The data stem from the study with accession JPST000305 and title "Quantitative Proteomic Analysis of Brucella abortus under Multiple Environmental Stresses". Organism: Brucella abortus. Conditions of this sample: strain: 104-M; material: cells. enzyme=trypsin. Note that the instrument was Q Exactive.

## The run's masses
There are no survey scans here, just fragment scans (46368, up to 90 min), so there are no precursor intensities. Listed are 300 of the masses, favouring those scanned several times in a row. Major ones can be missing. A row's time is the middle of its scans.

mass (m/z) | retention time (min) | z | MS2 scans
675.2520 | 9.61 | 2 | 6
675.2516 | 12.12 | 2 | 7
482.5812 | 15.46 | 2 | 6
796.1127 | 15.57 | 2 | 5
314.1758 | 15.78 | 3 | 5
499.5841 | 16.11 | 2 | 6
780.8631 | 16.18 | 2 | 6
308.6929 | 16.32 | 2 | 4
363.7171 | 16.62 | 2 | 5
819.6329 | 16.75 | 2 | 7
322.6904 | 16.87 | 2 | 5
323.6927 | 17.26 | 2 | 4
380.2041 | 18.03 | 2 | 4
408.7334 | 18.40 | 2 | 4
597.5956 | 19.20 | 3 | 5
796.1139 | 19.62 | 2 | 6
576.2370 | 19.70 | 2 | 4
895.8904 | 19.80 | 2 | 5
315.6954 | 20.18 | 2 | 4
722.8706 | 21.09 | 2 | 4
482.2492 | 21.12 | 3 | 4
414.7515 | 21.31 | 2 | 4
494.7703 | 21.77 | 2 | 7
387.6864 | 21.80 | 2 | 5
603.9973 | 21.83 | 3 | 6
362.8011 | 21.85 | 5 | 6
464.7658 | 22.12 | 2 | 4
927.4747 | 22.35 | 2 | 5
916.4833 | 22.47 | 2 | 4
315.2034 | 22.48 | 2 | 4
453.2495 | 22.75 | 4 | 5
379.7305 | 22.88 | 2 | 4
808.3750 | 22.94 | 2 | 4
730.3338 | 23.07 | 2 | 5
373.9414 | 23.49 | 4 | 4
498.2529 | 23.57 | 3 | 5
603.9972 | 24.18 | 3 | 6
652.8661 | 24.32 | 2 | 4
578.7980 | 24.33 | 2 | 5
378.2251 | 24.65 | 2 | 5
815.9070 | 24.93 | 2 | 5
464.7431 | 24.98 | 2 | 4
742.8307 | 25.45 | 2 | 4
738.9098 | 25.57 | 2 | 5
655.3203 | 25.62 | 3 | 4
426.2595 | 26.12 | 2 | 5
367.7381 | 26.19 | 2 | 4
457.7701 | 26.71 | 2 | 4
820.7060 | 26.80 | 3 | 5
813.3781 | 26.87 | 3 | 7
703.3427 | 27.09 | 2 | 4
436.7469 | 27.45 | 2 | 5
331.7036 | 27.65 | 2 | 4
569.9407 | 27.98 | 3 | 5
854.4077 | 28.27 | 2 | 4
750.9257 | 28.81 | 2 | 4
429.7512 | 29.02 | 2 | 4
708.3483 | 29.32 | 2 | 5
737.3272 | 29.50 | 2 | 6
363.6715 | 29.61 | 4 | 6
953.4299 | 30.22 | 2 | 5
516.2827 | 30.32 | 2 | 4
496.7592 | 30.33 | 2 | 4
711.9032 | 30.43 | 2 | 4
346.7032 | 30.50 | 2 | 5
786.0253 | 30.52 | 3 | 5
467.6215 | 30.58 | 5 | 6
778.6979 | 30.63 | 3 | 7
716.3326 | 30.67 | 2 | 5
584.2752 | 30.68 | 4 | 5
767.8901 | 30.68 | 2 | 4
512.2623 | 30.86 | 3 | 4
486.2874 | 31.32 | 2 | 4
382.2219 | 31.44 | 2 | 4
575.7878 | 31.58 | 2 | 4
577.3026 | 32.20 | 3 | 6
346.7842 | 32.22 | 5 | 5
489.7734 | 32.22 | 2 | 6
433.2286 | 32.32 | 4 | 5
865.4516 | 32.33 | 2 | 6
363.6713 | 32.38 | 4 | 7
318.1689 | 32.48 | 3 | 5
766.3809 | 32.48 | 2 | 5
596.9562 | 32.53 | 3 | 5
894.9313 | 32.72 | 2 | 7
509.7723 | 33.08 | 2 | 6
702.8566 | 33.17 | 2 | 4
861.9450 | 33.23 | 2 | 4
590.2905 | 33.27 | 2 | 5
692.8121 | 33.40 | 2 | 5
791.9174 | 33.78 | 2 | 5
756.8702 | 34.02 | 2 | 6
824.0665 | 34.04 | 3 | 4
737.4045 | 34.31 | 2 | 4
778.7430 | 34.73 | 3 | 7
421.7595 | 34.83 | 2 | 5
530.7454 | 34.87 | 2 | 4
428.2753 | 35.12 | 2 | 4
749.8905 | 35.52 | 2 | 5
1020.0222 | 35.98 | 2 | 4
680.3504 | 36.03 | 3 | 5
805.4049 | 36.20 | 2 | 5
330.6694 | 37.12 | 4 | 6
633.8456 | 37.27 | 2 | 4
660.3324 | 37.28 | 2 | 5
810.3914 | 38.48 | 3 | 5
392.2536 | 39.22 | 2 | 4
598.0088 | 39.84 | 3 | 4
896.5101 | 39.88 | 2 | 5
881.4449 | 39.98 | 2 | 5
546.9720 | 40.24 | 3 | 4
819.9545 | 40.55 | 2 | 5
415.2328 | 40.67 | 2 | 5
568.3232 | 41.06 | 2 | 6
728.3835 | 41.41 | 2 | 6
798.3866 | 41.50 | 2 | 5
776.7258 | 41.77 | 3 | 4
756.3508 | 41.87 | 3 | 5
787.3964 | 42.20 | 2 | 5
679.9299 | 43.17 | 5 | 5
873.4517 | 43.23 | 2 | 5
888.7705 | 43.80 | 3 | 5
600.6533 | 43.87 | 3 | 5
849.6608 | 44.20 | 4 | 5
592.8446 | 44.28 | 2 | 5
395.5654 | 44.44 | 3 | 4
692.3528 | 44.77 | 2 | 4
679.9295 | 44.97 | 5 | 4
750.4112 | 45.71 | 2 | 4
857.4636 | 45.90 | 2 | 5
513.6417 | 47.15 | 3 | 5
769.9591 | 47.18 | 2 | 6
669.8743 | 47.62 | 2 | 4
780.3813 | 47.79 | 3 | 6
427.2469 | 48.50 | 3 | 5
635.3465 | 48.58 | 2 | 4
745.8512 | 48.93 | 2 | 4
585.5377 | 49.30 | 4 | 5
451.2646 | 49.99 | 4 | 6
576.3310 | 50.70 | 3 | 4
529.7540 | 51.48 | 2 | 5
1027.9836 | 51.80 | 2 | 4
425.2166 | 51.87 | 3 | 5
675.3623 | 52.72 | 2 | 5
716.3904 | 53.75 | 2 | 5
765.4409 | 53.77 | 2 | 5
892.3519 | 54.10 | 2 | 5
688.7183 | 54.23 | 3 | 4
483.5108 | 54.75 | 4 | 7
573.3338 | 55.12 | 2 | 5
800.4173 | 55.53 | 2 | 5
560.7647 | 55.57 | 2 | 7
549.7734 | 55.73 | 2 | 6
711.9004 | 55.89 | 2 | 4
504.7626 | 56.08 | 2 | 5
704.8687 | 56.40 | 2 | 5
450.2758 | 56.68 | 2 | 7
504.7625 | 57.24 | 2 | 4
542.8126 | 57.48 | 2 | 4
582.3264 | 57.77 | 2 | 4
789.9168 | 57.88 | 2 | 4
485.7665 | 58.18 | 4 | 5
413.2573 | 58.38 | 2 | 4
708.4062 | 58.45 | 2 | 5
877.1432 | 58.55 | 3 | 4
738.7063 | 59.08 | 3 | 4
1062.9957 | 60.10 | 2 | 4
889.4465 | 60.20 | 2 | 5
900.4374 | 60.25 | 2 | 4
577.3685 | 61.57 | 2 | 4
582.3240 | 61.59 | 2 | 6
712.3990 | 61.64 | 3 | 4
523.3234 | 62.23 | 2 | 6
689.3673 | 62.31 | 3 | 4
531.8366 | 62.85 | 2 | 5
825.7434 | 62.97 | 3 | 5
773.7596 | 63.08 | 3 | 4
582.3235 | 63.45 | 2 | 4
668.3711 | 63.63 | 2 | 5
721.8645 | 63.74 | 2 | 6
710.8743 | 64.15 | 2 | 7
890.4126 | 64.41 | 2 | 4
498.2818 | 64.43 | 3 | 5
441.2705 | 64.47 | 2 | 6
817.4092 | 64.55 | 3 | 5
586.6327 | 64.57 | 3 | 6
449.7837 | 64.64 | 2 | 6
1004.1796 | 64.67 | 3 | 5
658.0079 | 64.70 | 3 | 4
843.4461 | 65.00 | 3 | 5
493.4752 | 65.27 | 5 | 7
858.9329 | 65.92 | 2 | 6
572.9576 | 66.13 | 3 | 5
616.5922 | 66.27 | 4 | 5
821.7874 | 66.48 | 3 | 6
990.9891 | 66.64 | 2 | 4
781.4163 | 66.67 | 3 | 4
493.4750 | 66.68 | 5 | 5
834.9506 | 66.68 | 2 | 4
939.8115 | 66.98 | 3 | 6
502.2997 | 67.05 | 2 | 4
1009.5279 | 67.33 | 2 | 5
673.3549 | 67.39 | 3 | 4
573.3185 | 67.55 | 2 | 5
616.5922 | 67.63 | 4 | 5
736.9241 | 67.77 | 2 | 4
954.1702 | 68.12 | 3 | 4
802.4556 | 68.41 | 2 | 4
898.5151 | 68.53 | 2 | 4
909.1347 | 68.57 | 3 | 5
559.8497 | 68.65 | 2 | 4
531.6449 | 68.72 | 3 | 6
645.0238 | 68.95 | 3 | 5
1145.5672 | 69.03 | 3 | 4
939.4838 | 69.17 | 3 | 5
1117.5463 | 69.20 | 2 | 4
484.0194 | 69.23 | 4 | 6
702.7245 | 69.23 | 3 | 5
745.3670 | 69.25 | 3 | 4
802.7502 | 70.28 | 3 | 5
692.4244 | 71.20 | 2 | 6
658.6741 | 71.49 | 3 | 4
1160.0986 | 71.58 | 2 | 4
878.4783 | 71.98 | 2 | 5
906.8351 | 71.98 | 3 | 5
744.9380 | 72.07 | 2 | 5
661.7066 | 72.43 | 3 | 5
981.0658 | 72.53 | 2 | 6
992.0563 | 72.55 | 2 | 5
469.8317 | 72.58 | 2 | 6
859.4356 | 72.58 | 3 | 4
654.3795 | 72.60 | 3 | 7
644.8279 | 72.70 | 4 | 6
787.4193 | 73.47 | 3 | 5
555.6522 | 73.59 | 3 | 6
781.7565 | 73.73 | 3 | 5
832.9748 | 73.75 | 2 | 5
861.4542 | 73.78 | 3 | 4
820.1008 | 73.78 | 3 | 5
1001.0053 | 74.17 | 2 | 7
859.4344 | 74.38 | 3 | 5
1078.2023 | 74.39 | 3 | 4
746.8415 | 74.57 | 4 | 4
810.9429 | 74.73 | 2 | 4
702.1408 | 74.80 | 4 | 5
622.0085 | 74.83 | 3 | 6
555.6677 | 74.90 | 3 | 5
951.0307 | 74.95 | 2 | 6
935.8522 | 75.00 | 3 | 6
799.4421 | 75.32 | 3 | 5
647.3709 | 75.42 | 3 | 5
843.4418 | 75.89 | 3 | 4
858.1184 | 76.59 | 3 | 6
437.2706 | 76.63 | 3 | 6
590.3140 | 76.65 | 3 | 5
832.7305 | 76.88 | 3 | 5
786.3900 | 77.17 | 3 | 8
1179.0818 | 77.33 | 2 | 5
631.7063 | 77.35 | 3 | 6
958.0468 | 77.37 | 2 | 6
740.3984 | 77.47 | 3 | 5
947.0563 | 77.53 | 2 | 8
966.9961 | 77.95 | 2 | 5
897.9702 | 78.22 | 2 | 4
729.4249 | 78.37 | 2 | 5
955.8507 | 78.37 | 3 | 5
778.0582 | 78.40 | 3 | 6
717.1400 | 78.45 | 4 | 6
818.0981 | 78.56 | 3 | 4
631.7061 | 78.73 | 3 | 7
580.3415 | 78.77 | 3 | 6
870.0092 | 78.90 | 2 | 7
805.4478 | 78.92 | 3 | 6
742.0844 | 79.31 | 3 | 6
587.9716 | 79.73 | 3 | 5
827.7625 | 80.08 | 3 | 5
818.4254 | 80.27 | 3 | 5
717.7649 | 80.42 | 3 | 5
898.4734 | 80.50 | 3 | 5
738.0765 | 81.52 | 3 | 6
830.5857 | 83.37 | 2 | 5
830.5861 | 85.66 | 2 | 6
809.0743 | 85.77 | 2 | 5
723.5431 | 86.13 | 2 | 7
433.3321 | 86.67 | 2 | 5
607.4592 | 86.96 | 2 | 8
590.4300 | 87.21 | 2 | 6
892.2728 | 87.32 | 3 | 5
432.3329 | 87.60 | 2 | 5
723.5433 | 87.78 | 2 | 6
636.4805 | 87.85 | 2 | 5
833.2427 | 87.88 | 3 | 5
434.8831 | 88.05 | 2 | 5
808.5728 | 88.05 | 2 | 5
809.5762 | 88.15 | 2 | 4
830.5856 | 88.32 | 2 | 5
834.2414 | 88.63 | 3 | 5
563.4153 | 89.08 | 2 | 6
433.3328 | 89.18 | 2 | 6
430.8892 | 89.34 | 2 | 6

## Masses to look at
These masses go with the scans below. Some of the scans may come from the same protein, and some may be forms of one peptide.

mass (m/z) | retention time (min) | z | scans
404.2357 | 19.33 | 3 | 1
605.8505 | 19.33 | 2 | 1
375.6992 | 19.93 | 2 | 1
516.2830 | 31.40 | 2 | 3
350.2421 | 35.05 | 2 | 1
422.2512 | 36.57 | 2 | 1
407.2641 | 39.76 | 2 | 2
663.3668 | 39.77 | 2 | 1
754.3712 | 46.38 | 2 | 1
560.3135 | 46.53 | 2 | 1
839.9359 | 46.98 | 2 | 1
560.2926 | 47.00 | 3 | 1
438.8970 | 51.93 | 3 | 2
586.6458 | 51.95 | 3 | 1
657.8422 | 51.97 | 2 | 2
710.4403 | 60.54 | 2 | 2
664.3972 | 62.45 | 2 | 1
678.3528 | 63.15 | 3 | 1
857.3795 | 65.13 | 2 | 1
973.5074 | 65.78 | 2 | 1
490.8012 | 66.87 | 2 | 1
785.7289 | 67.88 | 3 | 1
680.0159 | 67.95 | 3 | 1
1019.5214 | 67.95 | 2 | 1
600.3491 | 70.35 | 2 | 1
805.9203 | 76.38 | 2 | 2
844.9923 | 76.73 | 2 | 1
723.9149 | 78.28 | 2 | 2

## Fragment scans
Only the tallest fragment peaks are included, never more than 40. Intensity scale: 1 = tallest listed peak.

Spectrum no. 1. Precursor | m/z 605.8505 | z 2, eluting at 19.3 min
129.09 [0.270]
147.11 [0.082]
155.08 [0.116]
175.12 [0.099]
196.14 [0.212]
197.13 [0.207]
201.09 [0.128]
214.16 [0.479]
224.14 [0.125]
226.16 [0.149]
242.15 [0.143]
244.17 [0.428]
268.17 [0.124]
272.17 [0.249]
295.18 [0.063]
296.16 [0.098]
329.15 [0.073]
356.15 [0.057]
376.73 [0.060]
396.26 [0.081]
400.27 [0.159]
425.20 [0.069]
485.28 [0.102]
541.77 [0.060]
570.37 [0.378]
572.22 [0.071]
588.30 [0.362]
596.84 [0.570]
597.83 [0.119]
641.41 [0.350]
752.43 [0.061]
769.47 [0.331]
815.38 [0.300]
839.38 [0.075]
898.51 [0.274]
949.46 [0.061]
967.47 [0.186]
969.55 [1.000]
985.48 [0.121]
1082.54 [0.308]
Peak labels:
y1	175.12
y2	272.17
y3	400.27
y6	641.41
y7	769.47
y8	898.51
y9	969.55
y9²⁺	485.28
b2	242.15
y7-NH3²⁺	376.73
b2-H2O	224.14
b3-H2O	295.18
b3-NH3	296.16
b4-NH3	425.20
a2	214.16
parent-H2O²⁺	596.84
internal-AE	201.09
internal-KP	226.16
internal-AEQ	329.15
internal-GIKP	396.26
Candidates, best first:
* QIAEQAGIKPR (firm)

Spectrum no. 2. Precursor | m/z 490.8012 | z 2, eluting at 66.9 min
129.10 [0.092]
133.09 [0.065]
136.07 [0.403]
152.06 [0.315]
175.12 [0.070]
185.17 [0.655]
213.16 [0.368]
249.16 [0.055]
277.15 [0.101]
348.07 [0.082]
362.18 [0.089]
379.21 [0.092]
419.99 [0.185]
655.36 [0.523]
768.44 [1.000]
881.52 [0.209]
Peak labels:
y1	175.12
y3	379.21
y5	655.36
y6	768.44
y7	881.52
b2	213.16
y3-NH3	362.18
a2	185.17
internal-LY-CO	249.16
internal-LY	277.15
Candidates, best first:
* VLLYLFGR (firm)

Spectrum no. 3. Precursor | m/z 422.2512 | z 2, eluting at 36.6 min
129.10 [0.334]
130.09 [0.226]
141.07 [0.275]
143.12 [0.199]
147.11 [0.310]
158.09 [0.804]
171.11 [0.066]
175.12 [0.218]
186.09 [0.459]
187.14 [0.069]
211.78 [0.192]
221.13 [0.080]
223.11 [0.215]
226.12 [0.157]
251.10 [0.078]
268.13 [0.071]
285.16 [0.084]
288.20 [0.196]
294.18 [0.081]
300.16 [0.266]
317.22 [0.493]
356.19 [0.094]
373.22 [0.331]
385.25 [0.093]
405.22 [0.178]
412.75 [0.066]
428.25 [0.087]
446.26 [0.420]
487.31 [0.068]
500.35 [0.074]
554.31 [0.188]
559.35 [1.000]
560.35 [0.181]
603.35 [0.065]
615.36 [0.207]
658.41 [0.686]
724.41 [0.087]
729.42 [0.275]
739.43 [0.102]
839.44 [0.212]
Peak labels:
y1	147.11
y3	317.22
y4	446.26
y5	559.35
y6	658.41
b2	186.09
b3	285.16
y1-H2O	129.10
y1-NH3	130.09
y4-H2O	428.25
b3-NH3	268.13
a2	158.09
internal-AV-CO	143.12
internal-AV	171.11
internal-LEG	300.16
Candidates, best first:
* NAVLEGLK (firm)

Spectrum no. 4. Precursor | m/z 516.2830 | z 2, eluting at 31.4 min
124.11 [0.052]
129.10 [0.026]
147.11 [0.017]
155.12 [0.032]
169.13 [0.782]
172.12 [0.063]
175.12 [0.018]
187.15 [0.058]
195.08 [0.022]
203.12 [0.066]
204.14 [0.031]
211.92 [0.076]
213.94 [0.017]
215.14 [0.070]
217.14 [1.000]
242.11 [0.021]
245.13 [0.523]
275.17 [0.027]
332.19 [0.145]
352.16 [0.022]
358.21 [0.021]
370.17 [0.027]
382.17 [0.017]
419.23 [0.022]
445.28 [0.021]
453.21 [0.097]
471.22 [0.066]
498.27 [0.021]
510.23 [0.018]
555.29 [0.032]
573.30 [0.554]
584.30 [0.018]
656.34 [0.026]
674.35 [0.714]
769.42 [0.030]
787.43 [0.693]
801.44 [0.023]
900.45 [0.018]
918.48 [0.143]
Peak labels:
y1	147.11
y2	204.14
y3	275.17
y4	332.19
y5	419.23
y7	573.30
y8	674.35
y9	787.43
y10	918.48
b2	245.13
b3	358.21
y1-H2O	129.10
y7-H2O	555.29
y8-H2O	656.34
y9-H2O	769.42
a2	217.14
internal-IT-CO	187.15
internal-IT	215.14
internal-GPS	242.11
internal-PSGAG	370.17
Candidates, best first:
* IMITGPSGAGK (firm)

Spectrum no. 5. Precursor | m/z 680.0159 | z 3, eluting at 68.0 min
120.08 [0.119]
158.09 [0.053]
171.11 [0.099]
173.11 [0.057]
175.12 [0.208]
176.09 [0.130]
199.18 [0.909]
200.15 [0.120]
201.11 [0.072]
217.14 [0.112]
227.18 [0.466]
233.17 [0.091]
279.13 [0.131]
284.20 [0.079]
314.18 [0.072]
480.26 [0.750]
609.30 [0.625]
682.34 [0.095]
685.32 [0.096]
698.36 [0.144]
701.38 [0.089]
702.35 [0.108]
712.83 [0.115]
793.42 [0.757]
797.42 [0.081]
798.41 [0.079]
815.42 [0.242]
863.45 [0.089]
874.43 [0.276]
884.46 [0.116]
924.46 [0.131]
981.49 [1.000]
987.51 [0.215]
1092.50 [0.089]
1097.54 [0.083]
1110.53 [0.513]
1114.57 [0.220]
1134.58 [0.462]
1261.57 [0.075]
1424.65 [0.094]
Peak labels:
y1	175.12
y4	480.26
y5	609.30
y7	793.42
y8	924.46
y9	981.49
y10	1110.53
b2	227.18
b7	701.38
b8	815.42
b11	1114.57
y1-NH3	158.09
b8-H2O	797.42
b11-NH3	1097.54
a2	199.18
immonium F	120.08
Candidates, best first:
* IISSTAQNLEGMIAEGTFR (firm)

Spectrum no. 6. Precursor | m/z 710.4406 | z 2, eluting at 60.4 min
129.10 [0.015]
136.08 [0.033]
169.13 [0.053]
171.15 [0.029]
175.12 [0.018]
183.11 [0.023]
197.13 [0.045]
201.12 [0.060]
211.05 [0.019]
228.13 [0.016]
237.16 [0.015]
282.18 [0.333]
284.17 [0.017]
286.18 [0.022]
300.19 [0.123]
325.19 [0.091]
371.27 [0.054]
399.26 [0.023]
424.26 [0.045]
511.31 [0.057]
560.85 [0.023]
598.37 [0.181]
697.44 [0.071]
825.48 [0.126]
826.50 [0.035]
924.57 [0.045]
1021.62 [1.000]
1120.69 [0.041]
Peak labels:
y1	175.12
y6	598.37
y7	697.44
y9	924.57
y10	1021.62
y10²⁺	511.31
y11	1120.69
y11²⁺	560.85
b2	201.12
b3	300.19
b4	399.26
b2-H2O	183.11
b3-H2O	282.18
a4	371.27
internal-VP-CO	169.13
internal-VP	197.13
internal-VQ	228.13
internal-SVV	286.18
internal-PVQ	325.19
internal-VPVQ	424.26
Candidates, best first:
* LSVVPVQVPALAAR (firm)

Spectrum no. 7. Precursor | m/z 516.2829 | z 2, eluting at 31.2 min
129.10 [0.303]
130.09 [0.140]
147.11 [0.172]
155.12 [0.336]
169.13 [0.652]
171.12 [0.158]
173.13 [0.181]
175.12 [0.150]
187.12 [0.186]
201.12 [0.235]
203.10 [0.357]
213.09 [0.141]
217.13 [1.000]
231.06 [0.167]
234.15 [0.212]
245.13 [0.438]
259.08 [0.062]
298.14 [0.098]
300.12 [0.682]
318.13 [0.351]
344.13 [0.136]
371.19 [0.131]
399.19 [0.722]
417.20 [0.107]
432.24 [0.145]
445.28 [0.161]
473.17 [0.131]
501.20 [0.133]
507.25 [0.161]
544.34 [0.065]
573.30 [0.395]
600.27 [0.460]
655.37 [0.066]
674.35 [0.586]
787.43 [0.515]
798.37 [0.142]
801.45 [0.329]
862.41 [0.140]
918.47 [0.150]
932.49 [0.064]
Same precursor as scan 4 and at about the same time. Shared peaks include that scan's b2, y1, y7, y8, y9 and y10.
Peak labels:
y1	147.11
y7	573.30
y8	674.35
y9	787.43
y10	918.47
b2	245.13
y1-H2O	129.10
y1-NH3	130.09
Candidates, best first:
* IMITGPSGAGK (firm)
Another precursor seems to contribute: VMEQVGAGIK (2+, m/z 516.28): y5 445.28, y6 544.34, y8 801.45, y9 932.49

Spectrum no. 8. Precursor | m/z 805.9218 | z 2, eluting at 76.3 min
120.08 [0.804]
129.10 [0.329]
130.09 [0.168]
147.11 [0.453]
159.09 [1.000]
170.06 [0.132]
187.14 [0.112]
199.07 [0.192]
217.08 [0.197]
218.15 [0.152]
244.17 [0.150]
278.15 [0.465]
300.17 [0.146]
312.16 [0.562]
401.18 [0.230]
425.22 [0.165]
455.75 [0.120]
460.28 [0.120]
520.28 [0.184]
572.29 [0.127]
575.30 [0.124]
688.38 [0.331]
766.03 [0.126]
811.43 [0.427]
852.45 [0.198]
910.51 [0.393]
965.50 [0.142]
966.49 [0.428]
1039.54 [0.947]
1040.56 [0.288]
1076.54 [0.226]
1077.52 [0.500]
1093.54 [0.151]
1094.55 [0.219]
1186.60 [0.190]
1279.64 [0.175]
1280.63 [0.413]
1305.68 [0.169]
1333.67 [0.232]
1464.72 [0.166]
Peak labels:
y1	147.11
y2	278.15
y3	425.22
y4	572.29
b3	401.18
b7	811.43
b8	910.51
b8²⁺	455.75
b9	1039.54
b9²⁺	520.28
b10	1186.60
b11	1333.67
b12	1464.72
y1-H2O	129.10
y1-NH3	130.09
a11	1305.68
immonium F	120.08
Candidates, best first:
* REDIPSLVEFFMK (firm)
Another precursor seems to contribute: DTLWQNYLDELAK (2+, m/z 804.90): b2 217.08, y2 218.15, y4 460.28, y5 575.30, y8 965.50, y10 1279.64

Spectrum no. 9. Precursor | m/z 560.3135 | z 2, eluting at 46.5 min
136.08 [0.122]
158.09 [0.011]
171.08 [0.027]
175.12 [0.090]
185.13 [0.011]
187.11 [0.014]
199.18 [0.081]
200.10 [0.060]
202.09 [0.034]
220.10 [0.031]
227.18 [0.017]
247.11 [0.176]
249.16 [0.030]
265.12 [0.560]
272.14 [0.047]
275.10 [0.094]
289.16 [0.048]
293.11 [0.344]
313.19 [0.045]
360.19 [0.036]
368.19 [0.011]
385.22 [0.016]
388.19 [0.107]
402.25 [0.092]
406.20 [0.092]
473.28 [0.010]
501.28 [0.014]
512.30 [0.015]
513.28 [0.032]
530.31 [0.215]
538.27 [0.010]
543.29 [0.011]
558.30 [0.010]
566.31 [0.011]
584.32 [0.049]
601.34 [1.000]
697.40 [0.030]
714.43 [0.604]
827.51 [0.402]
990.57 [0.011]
Peak labels:
y1	175.12
y2	289.16
y3	402.25
y4	530.31
y5	601.34
y6	714.43
y7	827.51
b2	293.11
b3	406.20
y1-NH3	158.09
y2-NH3	272.14
y3-NH3	385.22
y4-H2O	512.30
y4-NH3	513.28
y5-NH3	584.32
y6-NH3	697.40
b2-H2O	275.10
b3-H2O	388.19
b4-H2O	501.28
a2	265.12
internal-IA	185.13
internal-LI-CO	199.18
internal-AQ	200.10
internal-LI	227.18
internal-IAQ	313.19
immonium Y	136.08
Candidates, best first:
* EYLIAQINR (firm)

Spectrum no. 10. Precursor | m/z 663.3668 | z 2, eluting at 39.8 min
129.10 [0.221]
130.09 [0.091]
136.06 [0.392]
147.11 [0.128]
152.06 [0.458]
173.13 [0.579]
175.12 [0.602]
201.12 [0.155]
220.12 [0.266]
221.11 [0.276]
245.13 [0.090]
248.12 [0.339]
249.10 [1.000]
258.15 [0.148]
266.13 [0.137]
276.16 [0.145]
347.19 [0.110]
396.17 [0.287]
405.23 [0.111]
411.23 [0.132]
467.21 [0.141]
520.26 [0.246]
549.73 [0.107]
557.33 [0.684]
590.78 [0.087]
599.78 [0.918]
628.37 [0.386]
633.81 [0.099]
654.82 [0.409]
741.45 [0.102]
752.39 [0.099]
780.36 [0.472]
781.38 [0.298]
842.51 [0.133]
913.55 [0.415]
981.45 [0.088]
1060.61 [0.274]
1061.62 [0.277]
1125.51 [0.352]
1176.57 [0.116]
Peak labels:
y1	147.11
y2	276.16
y3	347.19
y5	557.33
y6	628.37
y7	741.45
y8	842.51
y9	913.55
y10	1060.61
b2	266.13
y1-H2O	129.10
y1-NH3	130.09
y2-H2O	258.15
b2-H2O	248.12
b2-NH3	249.10
b3-NH3	396.17
b4-NH3	467.21
b7-NH3	752.39
internal-PLAE	411.23
y10+i	1061.62
Candidates, best first:
* QHFATIAPLAEK (firm)

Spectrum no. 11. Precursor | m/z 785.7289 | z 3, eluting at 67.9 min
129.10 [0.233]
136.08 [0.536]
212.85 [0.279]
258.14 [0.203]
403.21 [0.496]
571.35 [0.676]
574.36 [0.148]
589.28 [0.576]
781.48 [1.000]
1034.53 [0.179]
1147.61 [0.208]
Peak labels:
y3	403.21
y5	589.28
b11	1034.53
b12	1147.61
a2	129.10
immonium Y	136.08
Candidates, best first:
* VGALEEAHGGILYLDEVADMPR (tentative)

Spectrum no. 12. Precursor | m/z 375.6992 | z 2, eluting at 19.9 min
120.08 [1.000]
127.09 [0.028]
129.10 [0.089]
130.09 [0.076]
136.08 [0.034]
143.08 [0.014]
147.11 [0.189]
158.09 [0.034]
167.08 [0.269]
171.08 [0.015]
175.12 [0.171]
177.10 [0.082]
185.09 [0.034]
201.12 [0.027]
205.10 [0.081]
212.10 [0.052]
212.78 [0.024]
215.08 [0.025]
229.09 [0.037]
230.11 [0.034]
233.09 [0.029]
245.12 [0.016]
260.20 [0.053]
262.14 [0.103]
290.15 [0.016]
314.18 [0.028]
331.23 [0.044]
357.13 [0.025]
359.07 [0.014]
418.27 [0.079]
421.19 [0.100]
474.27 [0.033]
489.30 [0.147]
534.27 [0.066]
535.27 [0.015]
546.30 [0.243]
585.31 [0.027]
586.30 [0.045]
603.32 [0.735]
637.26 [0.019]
Peak labels:
y1	175.12
y5	546.30
y6	603.32
b2	205.10
y1-NH3	158.09
y2-NH3	245.12
y6-H2O	585.31
y6-NH3	586.30
a2	177.10
internal-IS	201.12
internal-GGN	229.09
immonium F	120.08
Candidates, best first:
* FGGNISR (speculative)

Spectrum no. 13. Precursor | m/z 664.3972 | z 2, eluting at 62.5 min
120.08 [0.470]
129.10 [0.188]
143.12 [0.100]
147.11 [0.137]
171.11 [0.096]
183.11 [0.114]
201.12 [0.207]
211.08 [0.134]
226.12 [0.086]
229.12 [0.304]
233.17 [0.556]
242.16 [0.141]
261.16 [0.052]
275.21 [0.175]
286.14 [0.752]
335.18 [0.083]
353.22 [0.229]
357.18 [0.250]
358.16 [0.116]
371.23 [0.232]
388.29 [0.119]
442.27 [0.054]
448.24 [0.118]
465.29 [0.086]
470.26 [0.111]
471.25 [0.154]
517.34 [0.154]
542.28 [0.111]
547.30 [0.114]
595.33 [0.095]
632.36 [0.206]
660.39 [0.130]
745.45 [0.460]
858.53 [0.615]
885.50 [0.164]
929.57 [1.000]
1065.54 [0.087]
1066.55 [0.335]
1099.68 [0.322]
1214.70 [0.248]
Peak labels:
y1	147.11
y2	275.21
y3	388.29
y4	517.34
y5	632.36
y6	745.45
y7	858.53
y8	929.57
y8²⁺	465.29
y10	1099.68
y11	1214.70
b2	229.12
b3	286.14
b5	470.26
y1-H2O	129.10
a2	201.12
a5	442.27
internal-GL-CO	143.12
internal-GL	171.11
internal-EIK-H2O	353.22
internal-DGLA	357.18
internal-LDE	358.16
internal-EIK	371.23
internal-LLDE	471.25
Candidates, best first:
* LDGLALLDEIKK (firm)

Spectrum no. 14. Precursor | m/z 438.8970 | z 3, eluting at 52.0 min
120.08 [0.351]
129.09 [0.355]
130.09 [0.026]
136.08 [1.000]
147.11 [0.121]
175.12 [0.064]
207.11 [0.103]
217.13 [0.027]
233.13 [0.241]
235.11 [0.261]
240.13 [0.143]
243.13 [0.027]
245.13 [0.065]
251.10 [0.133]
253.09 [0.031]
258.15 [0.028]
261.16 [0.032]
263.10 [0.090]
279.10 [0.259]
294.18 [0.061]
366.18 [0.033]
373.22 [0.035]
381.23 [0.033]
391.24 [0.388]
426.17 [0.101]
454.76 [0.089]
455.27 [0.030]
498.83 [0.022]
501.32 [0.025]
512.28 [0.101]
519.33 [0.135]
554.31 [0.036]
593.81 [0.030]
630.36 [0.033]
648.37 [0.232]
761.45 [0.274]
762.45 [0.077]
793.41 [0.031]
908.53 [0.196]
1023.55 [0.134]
Peak labels:
y1	147.11
y2	294.18
y3	391.24
y4	519.33
y5	648.37
y6	761.45
y6²⁺	381.23
y7	908.53
y7²⁺	454.76
y8	1023.55
y8²⁺	512.28
y9²⁺	593.81
y1-NH3	130.09
y3-H2O	373.22
y4-H2O	501.32
y5-H2O	630.36
internal-AY-CO	207.11
internal-PF-CO	217.13
internal-AY	235.11
internal-EK-H2O	240.13
internal-IE	243.13
internal-PF	245.13
internal-YD-CO	251.10
internal-EK	258.15
internal-FI	261.16
internal-DF	263.10
internal-YD	279.10
internal-YDF	426.17
immonium F	120.08
immonium Y	136.08
Candidates, best first:
* GAYDFIEKPFK (firm)

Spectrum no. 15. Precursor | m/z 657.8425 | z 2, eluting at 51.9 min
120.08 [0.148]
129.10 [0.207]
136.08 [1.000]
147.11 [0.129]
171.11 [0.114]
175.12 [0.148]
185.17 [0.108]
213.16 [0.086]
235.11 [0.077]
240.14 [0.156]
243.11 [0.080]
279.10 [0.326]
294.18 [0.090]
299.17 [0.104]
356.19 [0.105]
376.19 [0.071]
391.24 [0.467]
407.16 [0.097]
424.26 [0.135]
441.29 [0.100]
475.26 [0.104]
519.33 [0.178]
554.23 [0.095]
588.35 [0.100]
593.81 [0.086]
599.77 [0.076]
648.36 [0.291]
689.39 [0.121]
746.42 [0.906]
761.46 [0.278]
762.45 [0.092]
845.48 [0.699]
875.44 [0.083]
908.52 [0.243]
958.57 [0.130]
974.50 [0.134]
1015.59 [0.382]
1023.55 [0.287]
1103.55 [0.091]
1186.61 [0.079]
Same neutral mass as scan 14, in a different charge state and at about the same time. The peaks in common include scan 14's y2, y3, y4, y5, y6, y7, y8 and y9²⁺.
Peak labels:
y1	147.11
y2	294.18
y3	391.24
y4	519.33
y5	648.36
y6	761.46
y7	908.52
y8	1023.55
y9	1186.61
y9²⁺	593.81
b4	407.16
b5	554.23
internal-AY	235.11
internal-YD	279.10
internal-DFI	376.19
immonium F	120.08
immonium Y	136.08
Candidates, best first:
* GAYDFIEKPFK (firm)

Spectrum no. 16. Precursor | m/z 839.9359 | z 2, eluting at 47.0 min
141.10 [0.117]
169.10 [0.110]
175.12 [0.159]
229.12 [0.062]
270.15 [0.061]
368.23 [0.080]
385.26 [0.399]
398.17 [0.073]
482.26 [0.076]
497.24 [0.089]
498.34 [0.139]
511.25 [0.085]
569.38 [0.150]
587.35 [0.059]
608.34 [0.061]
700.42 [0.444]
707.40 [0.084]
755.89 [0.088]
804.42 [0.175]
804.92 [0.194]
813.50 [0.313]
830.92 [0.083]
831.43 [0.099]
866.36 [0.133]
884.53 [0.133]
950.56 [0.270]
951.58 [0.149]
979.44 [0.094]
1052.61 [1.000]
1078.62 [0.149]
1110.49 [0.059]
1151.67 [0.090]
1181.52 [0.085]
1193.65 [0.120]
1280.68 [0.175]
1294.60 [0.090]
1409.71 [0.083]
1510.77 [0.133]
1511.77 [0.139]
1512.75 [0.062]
Peak labels:
y1	175.12
y3	385.26
y4	498.34
y5	569.38
y6	700.42
y7	813.50
y8	950.56
y9	1078.62
y10	1193.65
y11	1280.68
y12	1409.71
y13	1510.77
y13²⁺	755.89
y14²⁺	804.42
b2	169.10
b3	270.15
b8	866.36
b9	979.44
b10	1110.49
b11	1181.52
b12	1294.60
y3-NH3	368.23
a2	141.10
parent-H2O²⁺	830.92
y14²⁺+i	804.92
y13+i	1511.77
Candidates, best first:
* APTESDQHIMALPLR (firm)

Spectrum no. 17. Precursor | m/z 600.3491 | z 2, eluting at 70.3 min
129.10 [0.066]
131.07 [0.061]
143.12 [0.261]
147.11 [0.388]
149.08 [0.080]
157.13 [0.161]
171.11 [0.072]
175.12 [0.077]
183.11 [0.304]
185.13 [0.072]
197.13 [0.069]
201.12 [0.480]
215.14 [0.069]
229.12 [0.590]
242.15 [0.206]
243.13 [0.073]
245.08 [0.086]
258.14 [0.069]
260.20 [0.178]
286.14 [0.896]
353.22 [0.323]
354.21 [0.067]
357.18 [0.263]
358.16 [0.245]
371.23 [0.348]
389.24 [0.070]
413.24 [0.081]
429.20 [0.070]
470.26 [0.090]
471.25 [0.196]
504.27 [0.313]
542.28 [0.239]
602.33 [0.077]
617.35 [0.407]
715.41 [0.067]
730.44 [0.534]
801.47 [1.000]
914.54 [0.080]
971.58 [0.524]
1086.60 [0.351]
Relative to scan 13, this peptide measures about 128.10 Da lighter. Shared peaks include scan 13's b2, b3 and b5. Shifted by that mass: scan 13's y3 to 260.20 (y2 here), y4 to 389.24 (y3 here), y5 to 504.27 (y4 here), y6 to 617.35 (y5 here), y7 to 730.44 (y6 here).
Peak labels:
y2	260.20
y3	389.24
y4	504.27
y5	617.35
y6	730.44
y7	801.47
y8	914.54
y9	971.58
y10	1086.60
b2	229.12
b3	286.14
b5	470.26
y1-H2O	129.10
y3-H2O	371.23
a2	201.12
a3	258.14
internal-GL-CO	143.12
internal-LA-CO	157.13
internal-GL	171.11
internal-LA	185.13
internal-EI-CO	215.14
internal-GLA	242.15
internal-EI	243.13
internal-DE	245.08
internal-DGLA	357.18
internal-LDE	358.16
internal-ALLD	413.24
internal-LLDE	471.25
Candidates, best first:
* LDGLALLDEIK (firm)

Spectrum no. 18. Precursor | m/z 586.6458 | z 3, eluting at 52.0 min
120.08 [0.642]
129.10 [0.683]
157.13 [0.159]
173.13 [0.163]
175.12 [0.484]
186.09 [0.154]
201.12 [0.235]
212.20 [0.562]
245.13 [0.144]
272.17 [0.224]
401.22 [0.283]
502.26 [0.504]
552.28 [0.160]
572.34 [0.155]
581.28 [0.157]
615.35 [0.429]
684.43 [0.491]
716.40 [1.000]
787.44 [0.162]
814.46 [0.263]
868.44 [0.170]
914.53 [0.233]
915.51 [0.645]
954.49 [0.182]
Peak labels:
y1	175.12
y3	401.22
y4	502.26
y5	615.35
y6	716.40
y7	787.44
b2	186.09
internal-VT-CO	173.13
internal-VT	201.12
internal-PF	245.13
immonium F	120.08
Candidates, best first:
* ANGPFVTVNAATITPER (good)

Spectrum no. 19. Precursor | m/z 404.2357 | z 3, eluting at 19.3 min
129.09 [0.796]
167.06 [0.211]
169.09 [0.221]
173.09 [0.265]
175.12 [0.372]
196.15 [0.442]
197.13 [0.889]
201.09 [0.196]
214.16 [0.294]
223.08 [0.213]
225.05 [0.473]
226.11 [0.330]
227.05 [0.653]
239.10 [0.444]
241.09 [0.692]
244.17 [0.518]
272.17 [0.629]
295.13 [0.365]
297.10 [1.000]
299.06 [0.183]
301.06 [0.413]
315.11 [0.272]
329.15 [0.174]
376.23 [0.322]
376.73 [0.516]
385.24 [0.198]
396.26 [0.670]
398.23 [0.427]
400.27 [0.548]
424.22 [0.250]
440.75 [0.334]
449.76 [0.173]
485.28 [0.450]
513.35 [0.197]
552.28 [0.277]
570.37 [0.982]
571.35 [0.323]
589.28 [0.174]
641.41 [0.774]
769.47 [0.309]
Same neutral mass as scan 1, at another charge and at about the same time. Shared peaks include that scan's y1, y2, y3, y6, y7 and y9²⁺.
Peak labels:
y1	175.12
y2	272.17
y3	400.27
y4	513.35
y5	570.37
y6	641.41
y7	769.47
y7²⁺	385.24
y8²⁺	449.76
y9²⁺	485.28
y7-NH3²⁺	376.73
y8-H2O²⁺	440.75
b4-H2O	424.22
b5-H2O	552.28
a2	214.16
parent-H2O³⁺	398.23
internal-AEQ	329.15
internal-GIKP	396.26
Candidates, best first:
* QIAEQAGIKPR (firm)

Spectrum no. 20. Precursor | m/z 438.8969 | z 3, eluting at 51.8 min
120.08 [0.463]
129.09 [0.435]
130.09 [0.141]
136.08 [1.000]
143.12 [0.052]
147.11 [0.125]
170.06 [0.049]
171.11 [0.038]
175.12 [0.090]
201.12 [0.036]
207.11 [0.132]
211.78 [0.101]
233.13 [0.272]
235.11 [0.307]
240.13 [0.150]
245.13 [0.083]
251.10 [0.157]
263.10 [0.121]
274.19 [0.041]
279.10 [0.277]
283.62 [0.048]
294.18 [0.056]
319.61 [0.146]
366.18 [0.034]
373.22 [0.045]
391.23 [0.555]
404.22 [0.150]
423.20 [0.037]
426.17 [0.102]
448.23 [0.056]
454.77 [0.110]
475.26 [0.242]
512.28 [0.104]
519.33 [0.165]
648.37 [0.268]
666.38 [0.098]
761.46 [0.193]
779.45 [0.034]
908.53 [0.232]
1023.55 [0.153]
Same precursor as scan 14 and at about the same time. Shared peaks include that scan's y3, y4, y5, y6, y7, y7²⁺, y8 and y8²⁺.
Peak labels:
y1	147.11
y2	294.18
y3	391.23
y4	519.33
y5	648.37
y6	761.46
y7	908.53
y7²⁺	454.77
y8	1023.55
y8²⁺	512.28
y1-NH3	130.09
y3-H2O	373.22
internal-AY-CO	207.11
internal-AY	235.11
internal-PF	245.13
internal-YD-CO	251.10
internal-DF	263.10
internal-YD	279.10
internal-YDF	426.17
immonium F	120.08
immonium Y	136.08
Candidates, best first:
* GAYDFIEKPFK (firm)

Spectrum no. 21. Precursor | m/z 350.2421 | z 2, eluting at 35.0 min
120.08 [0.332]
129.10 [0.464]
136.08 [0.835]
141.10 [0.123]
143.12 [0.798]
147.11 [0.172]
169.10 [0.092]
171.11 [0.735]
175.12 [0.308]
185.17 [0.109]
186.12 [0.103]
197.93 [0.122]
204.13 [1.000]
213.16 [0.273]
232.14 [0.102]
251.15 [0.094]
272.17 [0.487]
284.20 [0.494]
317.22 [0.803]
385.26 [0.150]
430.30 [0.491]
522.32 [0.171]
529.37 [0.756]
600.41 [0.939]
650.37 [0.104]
Peak labels:
y1	147.11
y2	204.13
y3	317.22
y4	430.30
y5	529.37
y6	600.41
b2	171.11
y1-H2O	129.10
y2-H2O	186.12
a2	143.12
internal-VL-CO	185.17
internal-VL	213.16
internal-AVL	284.20
Candidates, best first:
* VAVLLGK (firm)

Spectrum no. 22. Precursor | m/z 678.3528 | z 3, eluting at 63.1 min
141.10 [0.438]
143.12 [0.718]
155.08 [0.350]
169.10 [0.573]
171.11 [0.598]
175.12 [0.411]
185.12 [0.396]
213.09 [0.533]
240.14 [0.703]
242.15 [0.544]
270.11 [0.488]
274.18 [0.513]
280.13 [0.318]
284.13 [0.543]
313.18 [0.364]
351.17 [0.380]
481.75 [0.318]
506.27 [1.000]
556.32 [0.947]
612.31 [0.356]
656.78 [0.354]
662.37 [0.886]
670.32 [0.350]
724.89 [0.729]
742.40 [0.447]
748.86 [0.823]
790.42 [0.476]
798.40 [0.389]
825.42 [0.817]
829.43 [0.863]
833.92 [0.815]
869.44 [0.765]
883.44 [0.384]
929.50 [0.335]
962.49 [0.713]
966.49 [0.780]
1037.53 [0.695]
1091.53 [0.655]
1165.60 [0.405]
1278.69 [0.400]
Peak labels:
y5	556.32
y6	742.40
y7	829.43
y8	966.49
y9	1037.53
y10	1165.60
y11	1278.69
y13²⁺	724.89
y14²⁺	790.42
y16²⁺	883.44
b2	171.11
a2	143.12
internal-GPD	270.11
Candidates, best first:
* IGPDAMAVLQAHSWPGNLR (firm)
Another precursor seems to contribute: EAPAAVYELEHYGVPFSR (3+, m/z 679.00): y4 506.27, y7 825.42, y8 962.49, y9 1091.53

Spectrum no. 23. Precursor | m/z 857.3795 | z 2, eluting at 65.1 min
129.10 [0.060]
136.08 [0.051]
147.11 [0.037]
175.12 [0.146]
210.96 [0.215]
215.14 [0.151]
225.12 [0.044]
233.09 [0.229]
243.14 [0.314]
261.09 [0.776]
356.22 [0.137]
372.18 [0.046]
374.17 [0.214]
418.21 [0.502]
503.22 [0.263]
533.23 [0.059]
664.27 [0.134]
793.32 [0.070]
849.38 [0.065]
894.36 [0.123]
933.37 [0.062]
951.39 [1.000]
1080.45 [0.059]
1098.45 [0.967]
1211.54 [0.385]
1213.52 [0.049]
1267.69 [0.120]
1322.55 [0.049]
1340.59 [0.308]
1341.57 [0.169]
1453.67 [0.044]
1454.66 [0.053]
Peak labels:
y1	175.12
y4	418.21
y5	533.23
y7	793.32
y8	894.36
y9	951.39
y10	1098.45
y11	1211.54
y12	1340.59
y13	1453.67
b2	261.09
b3	374.17
b4	503.22
y9-H2O	933.37
y10-H2O	1080.45
a2	233.09
internal-EI-CO	215.14
internal-EI-H2O	225.12
internal-EI	243.14
internal-IEL	356.22
Candidates, best first:
* MEIELFGTEMDGGER (firm)

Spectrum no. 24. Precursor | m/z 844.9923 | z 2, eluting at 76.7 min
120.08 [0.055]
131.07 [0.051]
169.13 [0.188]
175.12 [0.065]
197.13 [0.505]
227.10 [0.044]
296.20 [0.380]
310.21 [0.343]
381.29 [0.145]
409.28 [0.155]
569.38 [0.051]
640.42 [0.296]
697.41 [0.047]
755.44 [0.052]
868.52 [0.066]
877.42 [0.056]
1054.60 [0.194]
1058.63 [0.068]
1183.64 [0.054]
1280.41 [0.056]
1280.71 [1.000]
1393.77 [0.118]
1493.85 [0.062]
Peak labels:
y1	175.12
y5	569.38
y6	640.42
y7	755.44
y8	868.52
y9	1054.60
y10	1183.64
y11	1280.71
y12	1393.77
y12²⁺	697.41
b2	197.13
b3	296.20
b4	409.28
a2	169.13
a4	381.29
internal-PE	227.10
internal-PVL	310.21
Candidates, best first:
* VPVLPEWIDAPLLAR (firm)

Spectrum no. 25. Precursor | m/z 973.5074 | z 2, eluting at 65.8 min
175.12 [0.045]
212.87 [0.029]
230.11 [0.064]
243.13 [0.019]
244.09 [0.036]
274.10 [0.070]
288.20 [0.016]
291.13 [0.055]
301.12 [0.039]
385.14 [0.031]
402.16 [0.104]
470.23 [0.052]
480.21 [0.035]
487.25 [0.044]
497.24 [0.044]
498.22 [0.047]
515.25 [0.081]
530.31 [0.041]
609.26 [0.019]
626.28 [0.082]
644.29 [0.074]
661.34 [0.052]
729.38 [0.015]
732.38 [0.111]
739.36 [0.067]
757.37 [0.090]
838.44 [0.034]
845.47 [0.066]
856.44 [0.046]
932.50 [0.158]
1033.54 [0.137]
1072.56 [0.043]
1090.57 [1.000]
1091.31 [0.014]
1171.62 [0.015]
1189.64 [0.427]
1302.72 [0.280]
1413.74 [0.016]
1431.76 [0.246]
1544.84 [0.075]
Peak labels:
y1	175.12
y2	288.20
y4	530.31
y5	661.34
y6	732.38
y7	845.47
y8	932.50
y9	1033.54
y10	1090.57
y11	1189.64
y12	1302.72
y13	1431.76
y14	1544.84
b3	274.10
b4	402.16
b5	515.25
b6	644.29
b7	757.37
b8	856.44
y10-H2O	1072.56
y11-H2O	1171.62
y13-H2O	1413.74
b4-NH3	385.14
b5-H2O	497.24
b5-NH3	498.22
b6-H2O	626.28
b7-H2O	739.36
b8-H2O	838.44
a5	487.25
a7	729.38
internal-LE	243.13
internal-DQ	244.09
internal-GDQ	301.12
Candidates, best first:
* TGDQLELVGTSLAMNQLR (firm)

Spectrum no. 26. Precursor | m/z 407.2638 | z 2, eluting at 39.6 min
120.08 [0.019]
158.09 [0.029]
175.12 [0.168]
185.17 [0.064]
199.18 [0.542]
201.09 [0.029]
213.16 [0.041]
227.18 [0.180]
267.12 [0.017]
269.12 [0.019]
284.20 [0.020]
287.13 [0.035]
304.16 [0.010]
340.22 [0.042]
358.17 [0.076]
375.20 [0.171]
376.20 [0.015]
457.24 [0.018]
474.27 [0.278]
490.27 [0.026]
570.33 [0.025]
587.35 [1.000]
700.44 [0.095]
Peak labels:
y1	175.12
y2	304.16
y3	375.20
y4	474.27
y5	587.35
y6	700.44
b2	227.18
y1-NH3	158.09
y2-NH3	287.13
y3-NH3	358.17
y4-NH3	457.24
y5-NH3	570.33
a2	199.18
internal-LV-CO	185.17
internal-AE	201.09
internal-LV	213.16
internal-LVA	284.20
Candidates, best first:
* LILVAER (firm)

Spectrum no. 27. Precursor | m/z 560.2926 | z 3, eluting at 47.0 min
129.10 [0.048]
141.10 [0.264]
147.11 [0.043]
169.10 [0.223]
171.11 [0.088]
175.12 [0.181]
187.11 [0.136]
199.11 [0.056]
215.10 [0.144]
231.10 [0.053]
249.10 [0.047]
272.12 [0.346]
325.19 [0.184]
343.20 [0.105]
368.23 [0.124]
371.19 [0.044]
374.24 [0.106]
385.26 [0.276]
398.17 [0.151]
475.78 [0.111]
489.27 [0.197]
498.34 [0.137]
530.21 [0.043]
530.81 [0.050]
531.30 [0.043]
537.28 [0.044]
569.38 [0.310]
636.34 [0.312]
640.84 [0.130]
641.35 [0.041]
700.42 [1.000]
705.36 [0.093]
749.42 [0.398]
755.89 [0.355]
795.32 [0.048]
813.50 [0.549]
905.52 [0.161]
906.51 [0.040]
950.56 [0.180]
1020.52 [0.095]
The same neutral mass as scan 16, in a different charge state and at about the same time. Recurring here: that scan's y1, y3, y4, y5, y6, y7, y8 and y13²⁺.
Peak labels:
y1	175.12
y3	385.26
y4	498.34
y5	569.38
y6	700.42
y7	813.50
y8	950.56
y8²⁺	475.78
y11²⁺	640.84
y12²⁺	705.36
y13²⁺	755.89
b2	169.10
y3-NH3	368.23
y9-NH3²⁺	531.30
a2	141.10
internal-PT-CO	171.11
internal-PT	199.11
internal-TE	231.10
internal-PTESD	530.21
Candidates, best first:
* APTESDQHIMALPLR (firm)

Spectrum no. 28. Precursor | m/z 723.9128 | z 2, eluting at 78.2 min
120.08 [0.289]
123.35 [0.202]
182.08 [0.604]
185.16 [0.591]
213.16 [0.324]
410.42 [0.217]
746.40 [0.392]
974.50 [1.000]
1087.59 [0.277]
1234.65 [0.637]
Peak labels:
y6	746.40
y8	974.50
y9	1087.59
y10	1234.65
b2	213.16
a2	185.16
immonium F	120.08
Candidates, best first:
* LVFLDIWLQGSR (good)

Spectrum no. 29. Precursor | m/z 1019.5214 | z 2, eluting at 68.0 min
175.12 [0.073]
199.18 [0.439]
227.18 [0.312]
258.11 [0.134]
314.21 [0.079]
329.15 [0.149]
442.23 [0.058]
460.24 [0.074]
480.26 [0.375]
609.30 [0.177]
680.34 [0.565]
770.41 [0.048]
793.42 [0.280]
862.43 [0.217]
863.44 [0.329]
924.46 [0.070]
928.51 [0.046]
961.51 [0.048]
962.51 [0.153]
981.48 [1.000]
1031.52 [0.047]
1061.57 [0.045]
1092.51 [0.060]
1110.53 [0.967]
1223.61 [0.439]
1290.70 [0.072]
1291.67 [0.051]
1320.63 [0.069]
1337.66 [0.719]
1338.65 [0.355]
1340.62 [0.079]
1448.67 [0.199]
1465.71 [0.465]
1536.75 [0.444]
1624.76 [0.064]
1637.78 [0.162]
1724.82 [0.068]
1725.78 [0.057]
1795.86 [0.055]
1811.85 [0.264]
Same neutral mass as scan 5, in a different charge state and at about the same time. Shared peaks include that scan's b2, y1, y4, y5, y7, y8, y9 and y10.
Peak labels:
y1	175.12
y4	480.26
y5	609.30
y6	680.34
y7	793.42
y8	924.46
y9	981.48
y10	1110.53
y11	1223.61
y12	1337.66
y13	1465.71
y14	1536.75
y15	1637.78
y16	1724.82
y17	1811.85
b2	227.18
b3	314.21
b9	928.51
y10-H2O	1092.51
y12-NH3	1320.63
y13-NH3	1448.67
a2	199.18
internal-AEG	258.11
Candidates, best first:
* IISSTAQNLEGMIAEGTFR (firm)

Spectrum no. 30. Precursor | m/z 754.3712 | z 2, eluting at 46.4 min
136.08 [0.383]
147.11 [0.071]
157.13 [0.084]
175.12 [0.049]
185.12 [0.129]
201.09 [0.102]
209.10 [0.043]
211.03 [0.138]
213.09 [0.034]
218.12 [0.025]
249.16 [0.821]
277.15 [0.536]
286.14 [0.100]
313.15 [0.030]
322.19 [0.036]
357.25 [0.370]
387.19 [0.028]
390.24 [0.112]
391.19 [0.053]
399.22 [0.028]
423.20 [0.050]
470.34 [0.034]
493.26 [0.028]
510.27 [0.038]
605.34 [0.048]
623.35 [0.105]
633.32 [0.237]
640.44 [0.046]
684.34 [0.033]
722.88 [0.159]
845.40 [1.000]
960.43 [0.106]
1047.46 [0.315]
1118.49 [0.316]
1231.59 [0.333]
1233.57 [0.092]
Peak labels:
y1	175.12
y3	391.19
y5	633.32
y7	845.40
y7²⁺	423.20
y8	960.43
y9	1047.46
y10	1118.49
y11	1231.59
b2	277.15
b3	390.24
a2	249.16
internal-DP	213.09
internal-LASD	387.19
immonium Y	136.08
Candidates, best first:
* YILASDPDLESER (firm)

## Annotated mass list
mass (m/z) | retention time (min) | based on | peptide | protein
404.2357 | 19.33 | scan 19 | QIAEQAGIKPR | ntrX
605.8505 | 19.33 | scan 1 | QIAEQAGIKPR | ntrX
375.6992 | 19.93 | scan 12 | FGGNISR (only a guess) | ntrX, if the peptide is right
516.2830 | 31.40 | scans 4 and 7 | IMITGPSGAGK | ntrX
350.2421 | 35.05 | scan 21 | VAVLLGK | recG
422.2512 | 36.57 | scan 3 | NAVLEGLK | recG
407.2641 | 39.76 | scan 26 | LILVAER | ntrX
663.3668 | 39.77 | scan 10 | QHFATIAPLAEK | recG
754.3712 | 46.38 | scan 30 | YILASDPDLESER | recG
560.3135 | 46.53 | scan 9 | EYLIAQINR | ntrX
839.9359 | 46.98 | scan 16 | APTESDQHIMALPLR | ntrX
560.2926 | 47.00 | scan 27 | APTESDQHIMALPLR | ntrX
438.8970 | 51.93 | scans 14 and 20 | GAYDFIEKPFK | ntrX
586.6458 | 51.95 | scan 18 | ANGPFVTVNAATITPER | ntrX
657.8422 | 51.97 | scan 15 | GAYDFIEKPFK | ntrX
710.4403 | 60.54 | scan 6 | LSVVPVQVPALAAR | ntrX
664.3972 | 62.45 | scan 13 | LDGLALLDEIKK | ntrX
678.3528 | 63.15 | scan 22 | IGPDAMAVLQAHSWPGNLR | ntrX
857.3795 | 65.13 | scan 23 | MEIELFGTEMDGGER | ntrX
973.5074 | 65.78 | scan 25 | TGDQLELVGTSLAMNQLR | ntrX
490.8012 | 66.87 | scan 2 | VLLYLFGR | recG
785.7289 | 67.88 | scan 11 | VGALEEAHGGILYLDEVADMPR (uncertain) | ntrX, if the peptide is right
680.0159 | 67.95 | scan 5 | IISSTAQNLEGMIAEGTFR | ntrX
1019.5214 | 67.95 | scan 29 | IISSTAQNLEGMIAEGTFR | ntrX
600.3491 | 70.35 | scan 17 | LDGLALLDEIK | ntrX
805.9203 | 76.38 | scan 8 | REDIPSLVEFFMK | ntrX
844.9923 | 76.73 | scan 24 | VPVLPEWIDAPLLAR | recG
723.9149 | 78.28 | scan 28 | LVFLDIWLQGSR | ntrX

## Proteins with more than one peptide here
- Scans 1, 4, 5, 6, 7, 8, 9, 13, 14, 15, 16, 17, 18, 19, 20, 22, 23, 25, 26, 27, 28 and 29: 16 peptides of NtrX, nitrogen regulation protein NtrX (ntrX, Q57D23). These scans cover residues 49-72, 98-108, 112-118, 136-153, 166-176, 190-221, 274-292, 299-336, 338-356, 394-408 and 417-425 of its 453 residues. Scans 11 and 12 may belong here too.
- Scans 2, 3, 10, 21, 24 and 30: 6 peptides of ATP-dependent DNA helicase RecG (recG, Q577Y0). These scans cover residues 27-33, 188-202, 342-353, 371-378, 671-683 and 689-696 of its 706 residues.